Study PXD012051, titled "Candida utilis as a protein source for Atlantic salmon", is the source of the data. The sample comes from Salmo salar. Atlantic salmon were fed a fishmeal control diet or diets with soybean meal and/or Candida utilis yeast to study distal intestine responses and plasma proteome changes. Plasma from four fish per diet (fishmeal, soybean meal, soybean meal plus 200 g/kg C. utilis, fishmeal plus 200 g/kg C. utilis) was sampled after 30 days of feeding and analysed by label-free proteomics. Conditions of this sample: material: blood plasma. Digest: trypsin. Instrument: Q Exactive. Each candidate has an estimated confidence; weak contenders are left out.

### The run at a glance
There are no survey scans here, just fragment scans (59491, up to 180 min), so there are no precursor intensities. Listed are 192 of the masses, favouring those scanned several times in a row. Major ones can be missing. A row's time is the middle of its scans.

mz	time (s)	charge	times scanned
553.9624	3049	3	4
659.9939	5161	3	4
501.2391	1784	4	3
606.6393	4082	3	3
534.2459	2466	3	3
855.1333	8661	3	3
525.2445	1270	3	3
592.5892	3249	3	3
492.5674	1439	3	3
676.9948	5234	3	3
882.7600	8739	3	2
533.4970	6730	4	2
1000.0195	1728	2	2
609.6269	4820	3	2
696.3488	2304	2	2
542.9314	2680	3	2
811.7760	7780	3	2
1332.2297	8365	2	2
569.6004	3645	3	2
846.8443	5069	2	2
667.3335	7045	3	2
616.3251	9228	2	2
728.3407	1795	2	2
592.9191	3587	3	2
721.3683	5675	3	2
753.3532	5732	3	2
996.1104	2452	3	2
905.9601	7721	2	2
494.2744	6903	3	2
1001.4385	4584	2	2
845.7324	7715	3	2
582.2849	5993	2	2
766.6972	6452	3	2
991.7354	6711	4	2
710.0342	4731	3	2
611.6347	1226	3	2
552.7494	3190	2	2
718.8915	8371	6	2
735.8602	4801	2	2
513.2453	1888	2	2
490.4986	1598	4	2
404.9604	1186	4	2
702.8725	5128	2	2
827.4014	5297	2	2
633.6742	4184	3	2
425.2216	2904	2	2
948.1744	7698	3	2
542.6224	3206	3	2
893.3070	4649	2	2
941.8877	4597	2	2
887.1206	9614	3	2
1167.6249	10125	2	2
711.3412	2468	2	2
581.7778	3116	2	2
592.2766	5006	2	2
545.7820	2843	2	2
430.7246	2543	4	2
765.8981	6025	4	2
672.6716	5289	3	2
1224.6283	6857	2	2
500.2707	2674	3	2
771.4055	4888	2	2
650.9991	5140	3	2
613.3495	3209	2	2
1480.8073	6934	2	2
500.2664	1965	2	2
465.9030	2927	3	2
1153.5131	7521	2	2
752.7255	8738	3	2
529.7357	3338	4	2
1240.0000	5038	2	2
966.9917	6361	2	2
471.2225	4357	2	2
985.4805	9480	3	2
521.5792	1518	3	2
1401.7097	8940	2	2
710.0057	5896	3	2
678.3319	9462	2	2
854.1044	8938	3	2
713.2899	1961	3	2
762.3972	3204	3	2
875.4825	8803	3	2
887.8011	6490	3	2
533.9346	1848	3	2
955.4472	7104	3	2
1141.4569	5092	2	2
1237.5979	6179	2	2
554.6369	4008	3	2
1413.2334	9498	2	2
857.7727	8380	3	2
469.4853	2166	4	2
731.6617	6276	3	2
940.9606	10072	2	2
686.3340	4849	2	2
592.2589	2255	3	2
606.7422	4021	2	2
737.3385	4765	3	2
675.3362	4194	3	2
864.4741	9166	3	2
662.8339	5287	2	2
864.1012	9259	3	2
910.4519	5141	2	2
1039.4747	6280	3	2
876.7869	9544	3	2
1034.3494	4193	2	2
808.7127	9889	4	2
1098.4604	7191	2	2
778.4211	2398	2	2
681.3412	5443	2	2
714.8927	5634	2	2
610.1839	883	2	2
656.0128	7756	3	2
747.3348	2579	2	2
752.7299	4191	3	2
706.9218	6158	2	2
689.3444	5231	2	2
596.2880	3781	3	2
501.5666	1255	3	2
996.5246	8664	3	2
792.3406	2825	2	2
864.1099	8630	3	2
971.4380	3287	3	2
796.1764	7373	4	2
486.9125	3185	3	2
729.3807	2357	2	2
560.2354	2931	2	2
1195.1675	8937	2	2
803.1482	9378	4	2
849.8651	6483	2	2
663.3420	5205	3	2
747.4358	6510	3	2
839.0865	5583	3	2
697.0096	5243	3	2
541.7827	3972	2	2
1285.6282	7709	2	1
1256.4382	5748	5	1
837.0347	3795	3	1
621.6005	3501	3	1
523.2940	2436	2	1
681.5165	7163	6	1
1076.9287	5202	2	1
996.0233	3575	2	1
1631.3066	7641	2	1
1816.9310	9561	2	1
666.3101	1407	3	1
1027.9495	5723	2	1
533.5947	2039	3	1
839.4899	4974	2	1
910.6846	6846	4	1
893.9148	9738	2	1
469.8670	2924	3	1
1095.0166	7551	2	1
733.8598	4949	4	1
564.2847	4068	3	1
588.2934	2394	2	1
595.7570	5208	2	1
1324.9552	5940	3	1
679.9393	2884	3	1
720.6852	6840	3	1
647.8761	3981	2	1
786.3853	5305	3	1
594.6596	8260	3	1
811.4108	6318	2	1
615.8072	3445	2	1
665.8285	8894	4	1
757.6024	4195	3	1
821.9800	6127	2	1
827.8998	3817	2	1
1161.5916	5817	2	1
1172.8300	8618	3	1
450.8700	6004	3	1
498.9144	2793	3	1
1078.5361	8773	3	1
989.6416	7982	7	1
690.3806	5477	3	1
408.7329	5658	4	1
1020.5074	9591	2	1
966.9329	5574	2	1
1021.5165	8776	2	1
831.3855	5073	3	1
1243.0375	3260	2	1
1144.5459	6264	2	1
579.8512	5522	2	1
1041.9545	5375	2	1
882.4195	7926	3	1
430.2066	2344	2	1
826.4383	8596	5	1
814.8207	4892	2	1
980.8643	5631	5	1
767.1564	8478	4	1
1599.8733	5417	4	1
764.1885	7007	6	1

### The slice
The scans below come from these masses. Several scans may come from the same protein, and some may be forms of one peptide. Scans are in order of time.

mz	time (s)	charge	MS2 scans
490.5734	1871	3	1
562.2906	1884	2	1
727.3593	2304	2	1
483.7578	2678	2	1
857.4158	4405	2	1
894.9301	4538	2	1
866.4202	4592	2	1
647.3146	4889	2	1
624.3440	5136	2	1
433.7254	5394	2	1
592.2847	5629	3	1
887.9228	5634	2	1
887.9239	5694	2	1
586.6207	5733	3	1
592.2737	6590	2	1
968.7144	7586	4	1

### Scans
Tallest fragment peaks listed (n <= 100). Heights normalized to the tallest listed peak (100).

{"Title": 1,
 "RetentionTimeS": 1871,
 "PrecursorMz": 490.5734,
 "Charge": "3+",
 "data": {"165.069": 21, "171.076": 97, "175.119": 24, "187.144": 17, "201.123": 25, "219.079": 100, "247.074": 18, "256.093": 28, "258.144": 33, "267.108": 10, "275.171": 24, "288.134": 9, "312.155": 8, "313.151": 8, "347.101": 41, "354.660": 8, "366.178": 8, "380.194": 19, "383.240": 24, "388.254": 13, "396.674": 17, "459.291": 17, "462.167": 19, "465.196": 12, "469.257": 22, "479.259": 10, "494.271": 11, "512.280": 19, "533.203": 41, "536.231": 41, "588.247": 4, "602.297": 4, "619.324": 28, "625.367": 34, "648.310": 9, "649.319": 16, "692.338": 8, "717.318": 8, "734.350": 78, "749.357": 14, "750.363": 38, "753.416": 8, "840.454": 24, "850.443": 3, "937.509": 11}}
First choice: M(ox)QADAPSQLEHVK, 0.98
Peak identities:
int PSQ: 313.15
int EHV: 366.18
int LEH: 380.19
y3: 383.24
b4: 462.17
y8++: 469.26
int LEHV: 479.26
y4-H2O: 494.27
y4: 512.28
b5: 533.20
y5: 625.37
int PSQLEH: 692.34
y6: 753.42
y7: 840.45
y8: 937.51

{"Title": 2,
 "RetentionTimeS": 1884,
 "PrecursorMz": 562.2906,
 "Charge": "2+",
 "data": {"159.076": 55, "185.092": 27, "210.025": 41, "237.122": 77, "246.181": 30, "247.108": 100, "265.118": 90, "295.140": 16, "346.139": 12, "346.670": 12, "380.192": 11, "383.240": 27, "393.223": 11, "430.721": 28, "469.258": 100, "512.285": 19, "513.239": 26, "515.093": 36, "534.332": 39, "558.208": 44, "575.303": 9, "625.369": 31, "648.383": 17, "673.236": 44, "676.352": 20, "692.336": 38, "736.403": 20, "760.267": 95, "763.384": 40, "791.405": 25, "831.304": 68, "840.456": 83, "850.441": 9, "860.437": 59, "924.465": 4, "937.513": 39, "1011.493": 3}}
Compared with scan 1, this peptide measures about 346.13 Da lighter. The peaks in common include scan 1's y3, y4, y5, y7, y8 and y8++.
First choice: DAPSQLEHVK, 0.99
Peak identities:
a2: 159.08
y2: 246.18
int LEH: 380.19
y3: 383.24
y8++: 469.26
y4: 512.29
y5: 625.37
int PSQLEH: 692.34
y6-NH3: 736.40
y7: 840.46
y8: 937.51

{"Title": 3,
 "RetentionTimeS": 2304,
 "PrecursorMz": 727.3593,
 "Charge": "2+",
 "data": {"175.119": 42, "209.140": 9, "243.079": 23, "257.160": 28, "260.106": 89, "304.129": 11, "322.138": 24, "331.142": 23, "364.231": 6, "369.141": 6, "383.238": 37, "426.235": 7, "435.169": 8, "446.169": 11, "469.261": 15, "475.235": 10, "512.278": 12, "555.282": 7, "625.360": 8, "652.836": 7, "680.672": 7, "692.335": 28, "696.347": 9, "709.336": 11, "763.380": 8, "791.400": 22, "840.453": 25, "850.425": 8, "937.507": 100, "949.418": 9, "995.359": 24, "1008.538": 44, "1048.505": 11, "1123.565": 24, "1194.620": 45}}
Against scan 1, this peptide measures about 15.99 Da lighter. Recurring here: scan 1's y3, y4, y5, y7, y8 and y8++. Moved by the same mass: that scan's b4 to 446.17.
First choice: MQADAPSQLEHVK, 0.99
Peak identities:
b2-NH3: 243.08
b2: 260.11
b3: 331.14
y3: 383.24
int PSQL: 426.24
b4: 446.17
y8++: 469.26
y4: 512.28
y5: 625.36
y12-H2O++: 652.84
int PSQLEH: 692.34
y7: 840.45
y8: 937.51
y9: 1008.54
y10: 1123.57
y11: 1194.62

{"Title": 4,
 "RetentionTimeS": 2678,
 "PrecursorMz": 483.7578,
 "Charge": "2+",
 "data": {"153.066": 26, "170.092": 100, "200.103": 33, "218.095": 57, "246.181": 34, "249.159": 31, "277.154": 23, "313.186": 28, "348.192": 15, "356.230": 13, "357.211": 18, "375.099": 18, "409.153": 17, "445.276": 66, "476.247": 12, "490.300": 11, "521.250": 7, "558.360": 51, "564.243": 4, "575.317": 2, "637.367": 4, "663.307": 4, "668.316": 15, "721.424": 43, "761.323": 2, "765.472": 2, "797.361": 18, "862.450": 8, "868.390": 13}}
First choice: NMYIAQVK, 0.99
Peak identities:
int AQ: 200.10
a2: 218.10
y2: 246.18
int YI-CO: 249.16
int YI: 277.15
int IAQ: 313.19
int YIA: 348.19
y3-H2O: 356.23
y3-NH3: 357.21
b3: 409.15
y4: 445.28
int YIAQ: 476.25
y5: 558.36
y6: 721.42

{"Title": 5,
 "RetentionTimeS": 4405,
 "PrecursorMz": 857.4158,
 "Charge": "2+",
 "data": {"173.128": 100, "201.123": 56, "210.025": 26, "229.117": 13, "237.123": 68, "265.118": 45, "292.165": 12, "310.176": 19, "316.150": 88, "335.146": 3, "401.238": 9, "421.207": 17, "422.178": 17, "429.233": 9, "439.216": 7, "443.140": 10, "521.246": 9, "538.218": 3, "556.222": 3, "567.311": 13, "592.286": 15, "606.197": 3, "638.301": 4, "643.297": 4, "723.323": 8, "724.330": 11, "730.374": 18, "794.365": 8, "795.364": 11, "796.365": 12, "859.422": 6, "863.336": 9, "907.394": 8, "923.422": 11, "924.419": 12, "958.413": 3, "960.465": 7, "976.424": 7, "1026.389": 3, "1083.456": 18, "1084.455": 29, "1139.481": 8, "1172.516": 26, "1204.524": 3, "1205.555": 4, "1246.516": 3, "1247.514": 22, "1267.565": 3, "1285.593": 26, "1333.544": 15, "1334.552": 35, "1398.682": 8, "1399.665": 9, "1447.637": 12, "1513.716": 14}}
First choice: SIDLLD(-h2o)DTEYKEYK, 0.45; alternatively SIDLLDD(-h2o)TEYKEYK, 0.40
Localization is not certain.
Peak identities under the best match:
a2: 173.13
b2: 201.12
int ID: 229.12
y2-H2O: 292.17
y2: 310.18
b3: 316.15
a4: 401.24
y3-H2O: 421.21
b4: 429.23
y3: 439.22
int D(-h2o)DTE: 443.14
y4: 567.31
b11++: 638.30
y10++: 643.30
y5: 730.37
y6: 859.42
y7: 960.47
y9: 1172.52
y10-H2O: 1267.57
y10: 1285.59
y11: 1398.68
y12: 1513.72

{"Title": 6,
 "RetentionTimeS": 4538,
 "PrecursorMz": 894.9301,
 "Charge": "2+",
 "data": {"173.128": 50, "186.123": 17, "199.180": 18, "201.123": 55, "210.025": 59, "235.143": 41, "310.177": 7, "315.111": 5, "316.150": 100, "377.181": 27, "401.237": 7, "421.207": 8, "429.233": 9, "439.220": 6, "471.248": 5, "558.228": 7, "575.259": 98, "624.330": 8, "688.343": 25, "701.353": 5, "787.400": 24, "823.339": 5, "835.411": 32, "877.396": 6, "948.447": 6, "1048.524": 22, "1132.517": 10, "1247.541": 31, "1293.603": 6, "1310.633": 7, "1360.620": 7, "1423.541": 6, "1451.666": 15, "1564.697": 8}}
First choice: SIDLLDDTEYK(cam)EYK, 0.75; alternatively something unlisted, 0.25
Peak identities:
a2: 173.13
b2: 201.12
y2: 310.18
b3: 316.15
a4: 401.24
y3-H2O: 421.21
b4: 429.23
y3: 439.22
y4: 624.33
y5: 787.40
y8: 1132.52
y9: 1247.54
y10: 1360.62

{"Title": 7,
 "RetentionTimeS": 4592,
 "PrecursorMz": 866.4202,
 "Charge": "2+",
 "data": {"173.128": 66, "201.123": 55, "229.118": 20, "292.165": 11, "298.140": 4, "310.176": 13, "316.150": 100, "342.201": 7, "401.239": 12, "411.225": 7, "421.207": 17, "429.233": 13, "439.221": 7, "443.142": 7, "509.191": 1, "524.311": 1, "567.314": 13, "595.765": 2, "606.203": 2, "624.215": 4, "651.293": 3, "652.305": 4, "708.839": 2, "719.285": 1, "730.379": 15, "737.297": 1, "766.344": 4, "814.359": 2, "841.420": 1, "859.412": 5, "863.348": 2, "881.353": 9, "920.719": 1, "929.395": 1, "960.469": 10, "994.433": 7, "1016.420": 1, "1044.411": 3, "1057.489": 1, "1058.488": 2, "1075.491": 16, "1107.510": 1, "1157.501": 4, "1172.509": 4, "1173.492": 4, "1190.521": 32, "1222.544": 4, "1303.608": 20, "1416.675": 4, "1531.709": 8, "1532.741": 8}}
First choice: SIDLLDDTEYKEYK, 0.99
Peak identities:
a2: 173.13
b2: 201.12
int ID: 229.12
y2-H2O: 292.17
b3-H2O: 298.14
y2: 310.18
b3: 316.15
int IDL: 342.20
a4: 401.24
b4-H2O: 411.23
y3-H2O: 421.21
b4: 429.23
y3: 439.22
int DTEY: 509.19
b5-H2O: 524.31
y4: 567.31
y9++: 595.77
y10++: 652.31
y11++: 708.84
y5: 730.38
y6-H2O: 841.42
y6: 859.41
y7: 960.47
y8-H2O: 1057.49
y8-H2O iso1: 1058.49
y8: 1075.49
y9-H2O: 1172.51
y9-NH3: 1173.49
y9: 1190.52
y10: 1303.61
y11: 1416.68
y12: 1531.71

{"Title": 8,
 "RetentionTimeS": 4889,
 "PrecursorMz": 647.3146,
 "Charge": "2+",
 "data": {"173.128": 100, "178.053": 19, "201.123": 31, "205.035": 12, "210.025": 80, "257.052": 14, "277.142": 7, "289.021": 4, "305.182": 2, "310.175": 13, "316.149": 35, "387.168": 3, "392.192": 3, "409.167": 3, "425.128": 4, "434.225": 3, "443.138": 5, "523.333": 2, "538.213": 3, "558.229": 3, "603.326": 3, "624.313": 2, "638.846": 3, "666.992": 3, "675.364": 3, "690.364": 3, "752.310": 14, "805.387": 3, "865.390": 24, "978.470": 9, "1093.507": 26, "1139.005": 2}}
First choice: SIDLLD(-h2o)DTEYK, 0.35; alternatively SIDLLDD(-h2o)TEYK, 0.35; alternatively SIDLLDDTE(-h2o)YK, 0.10; alternatively SIDLLDDT(-h2o)EYK, 0.10
Localization is not certain.
Peak identities under the best match:
a2: 173.13
b2: 201.12
y2: 310.18
b3: 316.15
int D(-h2o)DTE: 443.14
y6: 752.31
y7: 865.39
y8: 978.47
y9: 1093.51

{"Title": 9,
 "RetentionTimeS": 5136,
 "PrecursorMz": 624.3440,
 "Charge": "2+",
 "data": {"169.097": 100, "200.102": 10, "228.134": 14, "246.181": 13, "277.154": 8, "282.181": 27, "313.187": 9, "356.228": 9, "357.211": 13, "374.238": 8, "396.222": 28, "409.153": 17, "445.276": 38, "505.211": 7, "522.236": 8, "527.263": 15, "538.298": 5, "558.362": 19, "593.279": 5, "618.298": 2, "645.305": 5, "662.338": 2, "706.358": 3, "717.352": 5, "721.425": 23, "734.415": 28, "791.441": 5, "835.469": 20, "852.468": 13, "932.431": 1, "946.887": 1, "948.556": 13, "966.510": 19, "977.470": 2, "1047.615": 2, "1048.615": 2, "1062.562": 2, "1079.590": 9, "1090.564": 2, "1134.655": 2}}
Against scan 4, the neutral mass is about 281.17 Da heavier. Shared peaks include scan 4's y2, y4, y5 and y6.
First choice: (+26)-AALNMYIAQVK, 0.90
Peak identities:
b2: 169.10
int AQ: 200.10
int LN: 228.13
y2: 246.18
int YI: 277.15
b3: 282.18
int IAQ: 313.19
y3-H2O: 356.23
y3-NH3: 357.21
y3: 374.24
b4: 396.22
int NMY: 409.15
y4: 445.28
int LNMY: 522.24
b5: 527.26
y5: 558.36
y6: 721.43
y7: 852.47
y8: 966.51
y9-NH3: 1062.56
y9: 1079.59

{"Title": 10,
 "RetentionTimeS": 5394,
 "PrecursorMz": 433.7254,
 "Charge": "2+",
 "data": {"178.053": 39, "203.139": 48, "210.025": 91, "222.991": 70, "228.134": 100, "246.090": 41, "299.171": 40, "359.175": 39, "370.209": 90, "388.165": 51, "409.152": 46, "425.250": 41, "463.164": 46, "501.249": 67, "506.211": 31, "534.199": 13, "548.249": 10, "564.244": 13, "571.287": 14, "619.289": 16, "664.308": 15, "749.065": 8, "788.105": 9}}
First choice: AALNMYIA, 0.55; alternatively something unlisted, 0.45
Peak identities:
y2: 203.14
int ALN: 299.17
int LNM: 359.18
b4: 370.21
int NMY: 409.15
b5: 501.25
b6: 664.31

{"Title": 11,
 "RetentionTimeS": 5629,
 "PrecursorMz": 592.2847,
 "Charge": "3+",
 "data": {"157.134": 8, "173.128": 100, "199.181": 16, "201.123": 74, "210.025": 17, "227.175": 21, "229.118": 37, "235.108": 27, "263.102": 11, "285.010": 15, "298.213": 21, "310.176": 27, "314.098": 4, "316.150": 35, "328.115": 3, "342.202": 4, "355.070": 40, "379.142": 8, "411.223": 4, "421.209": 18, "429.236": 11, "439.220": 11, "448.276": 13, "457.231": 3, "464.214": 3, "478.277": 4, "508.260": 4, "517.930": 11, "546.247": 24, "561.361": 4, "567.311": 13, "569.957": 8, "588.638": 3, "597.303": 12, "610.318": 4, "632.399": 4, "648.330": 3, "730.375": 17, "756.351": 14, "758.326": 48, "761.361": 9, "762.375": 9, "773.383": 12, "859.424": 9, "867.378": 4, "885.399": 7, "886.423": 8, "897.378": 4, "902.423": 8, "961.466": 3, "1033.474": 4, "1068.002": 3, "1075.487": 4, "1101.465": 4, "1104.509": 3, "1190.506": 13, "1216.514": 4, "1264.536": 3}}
First choice: no peptide assigned

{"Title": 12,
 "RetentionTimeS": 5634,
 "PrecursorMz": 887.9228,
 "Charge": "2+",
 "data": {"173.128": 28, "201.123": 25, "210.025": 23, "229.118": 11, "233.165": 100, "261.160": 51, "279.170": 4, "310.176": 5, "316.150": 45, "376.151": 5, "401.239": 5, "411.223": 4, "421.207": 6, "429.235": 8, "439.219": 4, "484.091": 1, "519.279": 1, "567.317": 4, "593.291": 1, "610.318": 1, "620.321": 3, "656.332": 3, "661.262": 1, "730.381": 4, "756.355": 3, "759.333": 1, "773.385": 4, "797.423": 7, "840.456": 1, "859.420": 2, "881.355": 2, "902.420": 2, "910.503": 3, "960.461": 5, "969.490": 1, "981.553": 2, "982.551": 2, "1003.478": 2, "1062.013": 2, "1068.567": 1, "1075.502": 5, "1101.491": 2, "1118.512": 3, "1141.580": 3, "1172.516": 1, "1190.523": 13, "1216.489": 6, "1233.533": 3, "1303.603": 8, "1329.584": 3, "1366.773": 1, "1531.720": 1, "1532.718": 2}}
Relative to scan 7, this peptide measures about 43.01 Da heavier. Recurring here: scan 7's b2, b3, b4, y2 and y3. Moved by the same mass: that scan's y4 to 610.32, y5 to 773.39, y6 to 902.42, y7 to 1003.48, y8 to 1118.51.
First choice: SIDLLDDTEYK(carb)EYK, 0.80; alternatively something unlisted, 0.20
Peak identities:
a2: 173.13
b2: 201.12
y2: 310.18
b3: 316.15
a4: 401.24
b4-H2O: 411.22
y3-H2O: 421.21
b4: 429.24
y3: 439.22
y4-NH3: 593.29
y4: 610.32
y5-NH3: 756.36
y5: 773.39
y6: 902.42
y7: 1003.48
y8-NH3: 1101.49
y8: 1118.51
y9-NH3: 1216.49
y9: 1233.53
y10-NH3: 1329.58

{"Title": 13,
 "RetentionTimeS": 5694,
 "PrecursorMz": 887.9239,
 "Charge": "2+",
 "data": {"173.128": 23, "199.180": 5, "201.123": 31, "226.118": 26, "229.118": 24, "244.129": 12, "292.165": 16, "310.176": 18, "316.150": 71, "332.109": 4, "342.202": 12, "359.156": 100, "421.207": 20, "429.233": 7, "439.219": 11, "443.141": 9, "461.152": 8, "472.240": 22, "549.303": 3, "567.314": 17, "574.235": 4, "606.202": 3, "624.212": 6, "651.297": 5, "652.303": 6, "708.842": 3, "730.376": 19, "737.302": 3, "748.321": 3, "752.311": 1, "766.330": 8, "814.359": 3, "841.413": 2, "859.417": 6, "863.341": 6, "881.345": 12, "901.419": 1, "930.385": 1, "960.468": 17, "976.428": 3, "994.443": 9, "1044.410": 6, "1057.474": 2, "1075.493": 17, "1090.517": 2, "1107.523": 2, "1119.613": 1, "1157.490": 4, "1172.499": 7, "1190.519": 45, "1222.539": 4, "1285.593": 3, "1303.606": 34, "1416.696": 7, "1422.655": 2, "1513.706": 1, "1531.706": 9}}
Compared with scan 7, this peptide measures about 43.01 Da heavier. Shared peaks include that scan's y7, y8, y9, y10, y10++, y11, y11++ and y12. Moved by the same mass: scan 7's b2 to 244.13, b3 to 359.16, b4 to 472.24.
First choice: (carb)-SIDLLDDTEYKEYK, 0.90
Peak identities:
int ID-CO: 201.12
b2-H2O: 226.12
int ID: 229.12
b2: 244.13
y2-H2O: 292.17
y2: 310.18
int DDT: 332.11
int IDL: 342.20
b3: 359.16
y3-H2O: 421.21
y3: 439.22
int DDTE: 461.15
b4: 472.24
y4-H2O: 549.30
y4: 567.31
y10++: 652.30
y11++: 708.84
y5: 730.38
y6-H2O: 841.41
y6: 859.42
y7: 960.47
y8-H2O: 1057.47
y8: 1075.49
y9-H2O: 1172.50
y9: 1190.52
y10-H2O: 1285.59
y10: 1303.61
y11: 1416.70
y12-H2O: 1513.71
y12: 1531.71

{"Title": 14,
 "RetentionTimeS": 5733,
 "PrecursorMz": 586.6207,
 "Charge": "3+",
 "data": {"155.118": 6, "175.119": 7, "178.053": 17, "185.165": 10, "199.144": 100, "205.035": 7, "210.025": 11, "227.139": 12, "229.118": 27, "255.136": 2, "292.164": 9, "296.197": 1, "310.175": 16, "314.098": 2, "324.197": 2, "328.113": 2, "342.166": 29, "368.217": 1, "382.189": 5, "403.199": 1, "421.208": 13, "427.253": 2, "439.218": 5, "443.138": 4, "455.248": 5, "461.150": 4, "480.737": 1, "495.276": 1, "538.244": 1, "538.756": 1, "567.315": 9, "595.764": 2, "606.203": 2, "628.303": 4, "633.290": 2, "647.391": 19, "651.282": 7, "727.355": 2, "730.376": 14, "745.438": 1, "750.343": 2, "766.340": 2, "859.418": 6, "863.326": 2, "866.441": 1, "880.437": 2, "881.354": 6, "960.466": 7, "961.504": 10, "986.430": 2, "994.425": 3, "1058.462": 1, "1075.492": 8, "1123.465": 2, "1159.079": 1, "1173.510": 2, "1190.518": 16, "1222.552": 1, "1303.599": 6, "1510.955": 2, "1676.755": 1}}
Against scan 7, the neutral mass is about 26.01 Da heavier. Recurring here: scan 7's y4, y5, y6, y7, y8, y9, y9++ and y10. Moved by the same mass: that scan's b2 to 227.14, b3 to 342.17, b4 to 455.25.
First choice: (+26)-SIDLLDDTEYKEYK, 0.85; alternatively something unlisted, 0.15
Peak identities:
a2: 199.14
b2: 227.14
int ID: 229.12
y2-H2O: 292.16
y2: 310.18
b3: 342.17
y3-H2O: 421.21
a4: 427.25
y3: 439.22
b4: 455.25
int DDTE: 461.15
y7++: 480.74
y4: 567.32
y9++: 595.76
y5: 730.38
y6: 859.42
y7: 960.47
y8-NH3: 1058.46
y8: 1075.49
y9: 1190.52
y10: 1303.60

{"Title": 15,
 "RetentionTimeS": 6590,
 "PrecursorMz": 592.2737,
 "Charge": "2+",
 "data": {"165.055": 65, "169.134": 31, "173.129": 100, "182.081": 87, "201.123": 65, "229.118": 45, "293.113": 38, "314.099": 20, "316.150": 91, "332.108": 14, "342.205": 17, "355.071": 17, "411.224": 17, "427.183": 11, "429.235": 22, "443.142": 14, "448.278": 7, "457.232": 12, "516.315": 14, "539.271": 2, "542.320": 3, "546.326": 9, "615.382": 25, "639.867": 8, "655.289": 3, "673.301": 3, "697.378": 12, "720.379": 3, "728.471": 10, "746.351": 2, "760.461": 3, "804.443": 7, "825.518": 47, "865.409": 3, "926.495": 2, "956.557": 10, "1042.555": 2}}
Compared with scan 7, this peptide measures about 548.29 Da lighter. The peaks in common include scan 7's b2, b3 and b4. Shifted by that mass: scan 7's y5 to 182.08 (y1 here).
First choice: SIDLLDDTEY, 0.99
Peak identities:
a2: 173.13
y1: 182.08
b2: 201.12
int ID: 229.12
y2-H2O: 293.11
int DDT-H2O: 314.10
b3: 316.15
int DDT: 332.11
int IDL: 342.21
b4-H2O: 411.22
b4: 429.24
int DLLD: 457.23
b5: 542.32

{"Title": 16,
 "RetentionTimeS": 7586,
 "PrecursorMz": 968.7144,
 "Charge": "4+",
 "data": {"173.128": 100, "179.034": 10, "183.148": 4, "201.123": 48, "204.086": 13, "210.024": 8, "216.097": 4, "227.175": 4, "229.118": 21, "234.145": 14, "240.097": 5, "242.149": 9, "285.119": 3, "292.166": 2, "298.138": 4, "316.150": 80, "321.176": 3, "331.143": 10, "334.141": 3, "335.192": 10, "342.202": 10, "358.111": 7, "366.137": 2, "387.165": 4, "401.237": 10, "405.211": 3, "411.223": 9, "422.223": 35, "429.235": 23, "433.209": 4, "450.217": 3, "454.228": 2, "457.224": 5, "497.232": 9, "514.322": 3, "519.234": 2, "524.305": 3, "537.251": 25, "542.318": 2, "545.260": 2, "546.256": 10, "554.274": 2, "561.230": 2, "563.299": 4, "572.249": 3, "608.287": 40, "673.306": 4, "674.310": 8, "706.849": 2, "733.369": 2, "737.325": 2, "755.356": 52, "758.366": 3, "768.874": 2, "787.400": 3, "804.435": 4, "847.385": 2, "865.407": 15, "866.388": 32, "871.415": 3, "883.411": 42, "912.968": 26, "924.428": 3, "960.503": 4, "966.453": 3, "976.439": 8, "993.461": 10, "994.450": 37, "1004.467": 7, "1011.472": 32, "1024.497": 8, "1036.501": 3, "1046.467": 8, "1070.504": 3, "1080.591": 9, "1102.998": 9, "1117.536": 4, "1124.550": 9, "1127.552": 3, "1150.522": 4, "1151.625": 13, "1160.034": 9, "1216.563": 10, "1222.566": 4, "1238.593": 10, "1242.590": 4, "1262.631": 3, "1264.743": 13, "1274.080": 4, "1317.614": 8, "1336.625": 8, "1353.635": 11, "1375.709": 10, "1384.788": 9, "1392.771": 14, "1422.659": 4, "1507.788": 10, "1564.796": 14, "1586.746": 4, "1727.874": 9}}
First choice: SIDLLDDTEYKEYKM(ox)QLSQSLDNLQQFADSTSK via the M+2 peak, 0.95
Peak identities:
a2: 173.13
b2: 201.12
int SQ: 216.10
int LL: 227.18
int ID: 229.12
y2: 234.15
int QL: 242.15
int YK: 292.17
b3-H2O: 298.14
b3: 316.15
int FAD: 334.14
y3: 335.19
int IDL: 342.20
a4: 401.24
b4-H2O: 411.22
y4: 422.22
b4: 429.24
y8-H2O++: 433.21
y9-H2O++: 497.23
a5: 514.32
b5-H2O: 524.31
y5: 537.25
b5: 542.32
y6: 608.29
y7: 755.36
y8-H2O: 865.41
y8-NH3: 866.39
y8: 883.41
y9-H2O: 993.46
y9-NH3: 994.45
y9: 1011.47
y19-NH3++: 1070.50
y10: 1124.55
b19-NH3++: 1150.52
y11: 1238.59
y12: 1353.64
b12: 1422.66

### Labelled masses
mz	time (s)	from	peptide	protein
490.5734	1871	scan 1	M(ox)QADAPSQLEHVK	Apolipoprotein A-I isoform X1 (A0A1S3NQ06)
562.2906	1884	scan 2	DAPSQLEHVK	Apolipoprotein A-I isoform X1 (A0A1S3NQ06)
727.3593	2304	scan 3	MQADAPSQLEHVK	Apolipoprotein A-I isoform X1 (A0A1S3NQ06)
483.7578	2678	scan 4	NMYIAQVK	Apolipoprotein A-I isoform X1 (A0A1S3NQ06)
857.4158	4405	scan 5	SIDLLD(-h2o)DTEYKEYK (site uncertain)	Apolipoprotein A-I isoform X1 (A0A1S3NQ06)
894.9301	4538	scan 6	SIDLLDDTEYK(cam)EYK (uncertain)	Apolipoprotein A-I isoform X1 (A0A1S3NQ06), if the peptide is right
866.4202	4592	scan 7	SIDLLDDTEYKEYK	Apolipoprotein A-I isoform X1 (A0A1S3NQ06)
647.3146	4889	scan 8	SIDLLD(-h2o)DTEYK (site uncertain)	Apolipoprotein A-I isoform X1 (A0A1S3NQ06)
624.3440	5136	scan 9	(+26)-AALNMYIAQVK	Apolipoprotein A-I isoform X1 (A0A1S3NQ06)
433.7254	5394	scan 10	AALNMYIA (uncertain)	Apolipoprotein A-I isoform X1 (A0A1S3NQ06), if the peptide is right
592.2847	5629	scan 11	not assigned	-
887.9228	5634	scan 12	SIDLLDDTEYK(carb)EYK (uncertain)	Apolipoprotein A-I isoform X1 (A0A1S3NQ06), if the peptide is right
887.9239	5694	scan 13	(carb)-SIDLLDDTEYKEYK	Apolipoprotein A-I isoform X1 (A0A1S3NQ06)
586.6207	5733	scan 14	(+26)-SIDLLDDTEYKEYK	Apolipoprotein A-I isoform X1 (A0A1S3NQ06)
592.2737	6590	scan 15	SIDLLDDTEY	Apolipoprotein A-I isoform X1 (A0A1S3NQ06)
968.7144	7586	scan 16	SIDLLDDTEYKEYKM(ox)QLSQSLDNLQQFADSTSK via the M+2 peak	Apolipoprotein A-I isoform X1 (A0A1S3NQ06)

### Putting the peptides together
- Scans 1, 2, 3, 4, 5, 7, 8, 9, 13, 14, 15 and 16: 8 peptides of Apolipoprotein A-I isoform X1 (LOC100136573, A0A1S3NQ06). These scans cover residues 21-44 and 50-82 of its 262 residues. Scans 6, 10 and 12 may belong here too.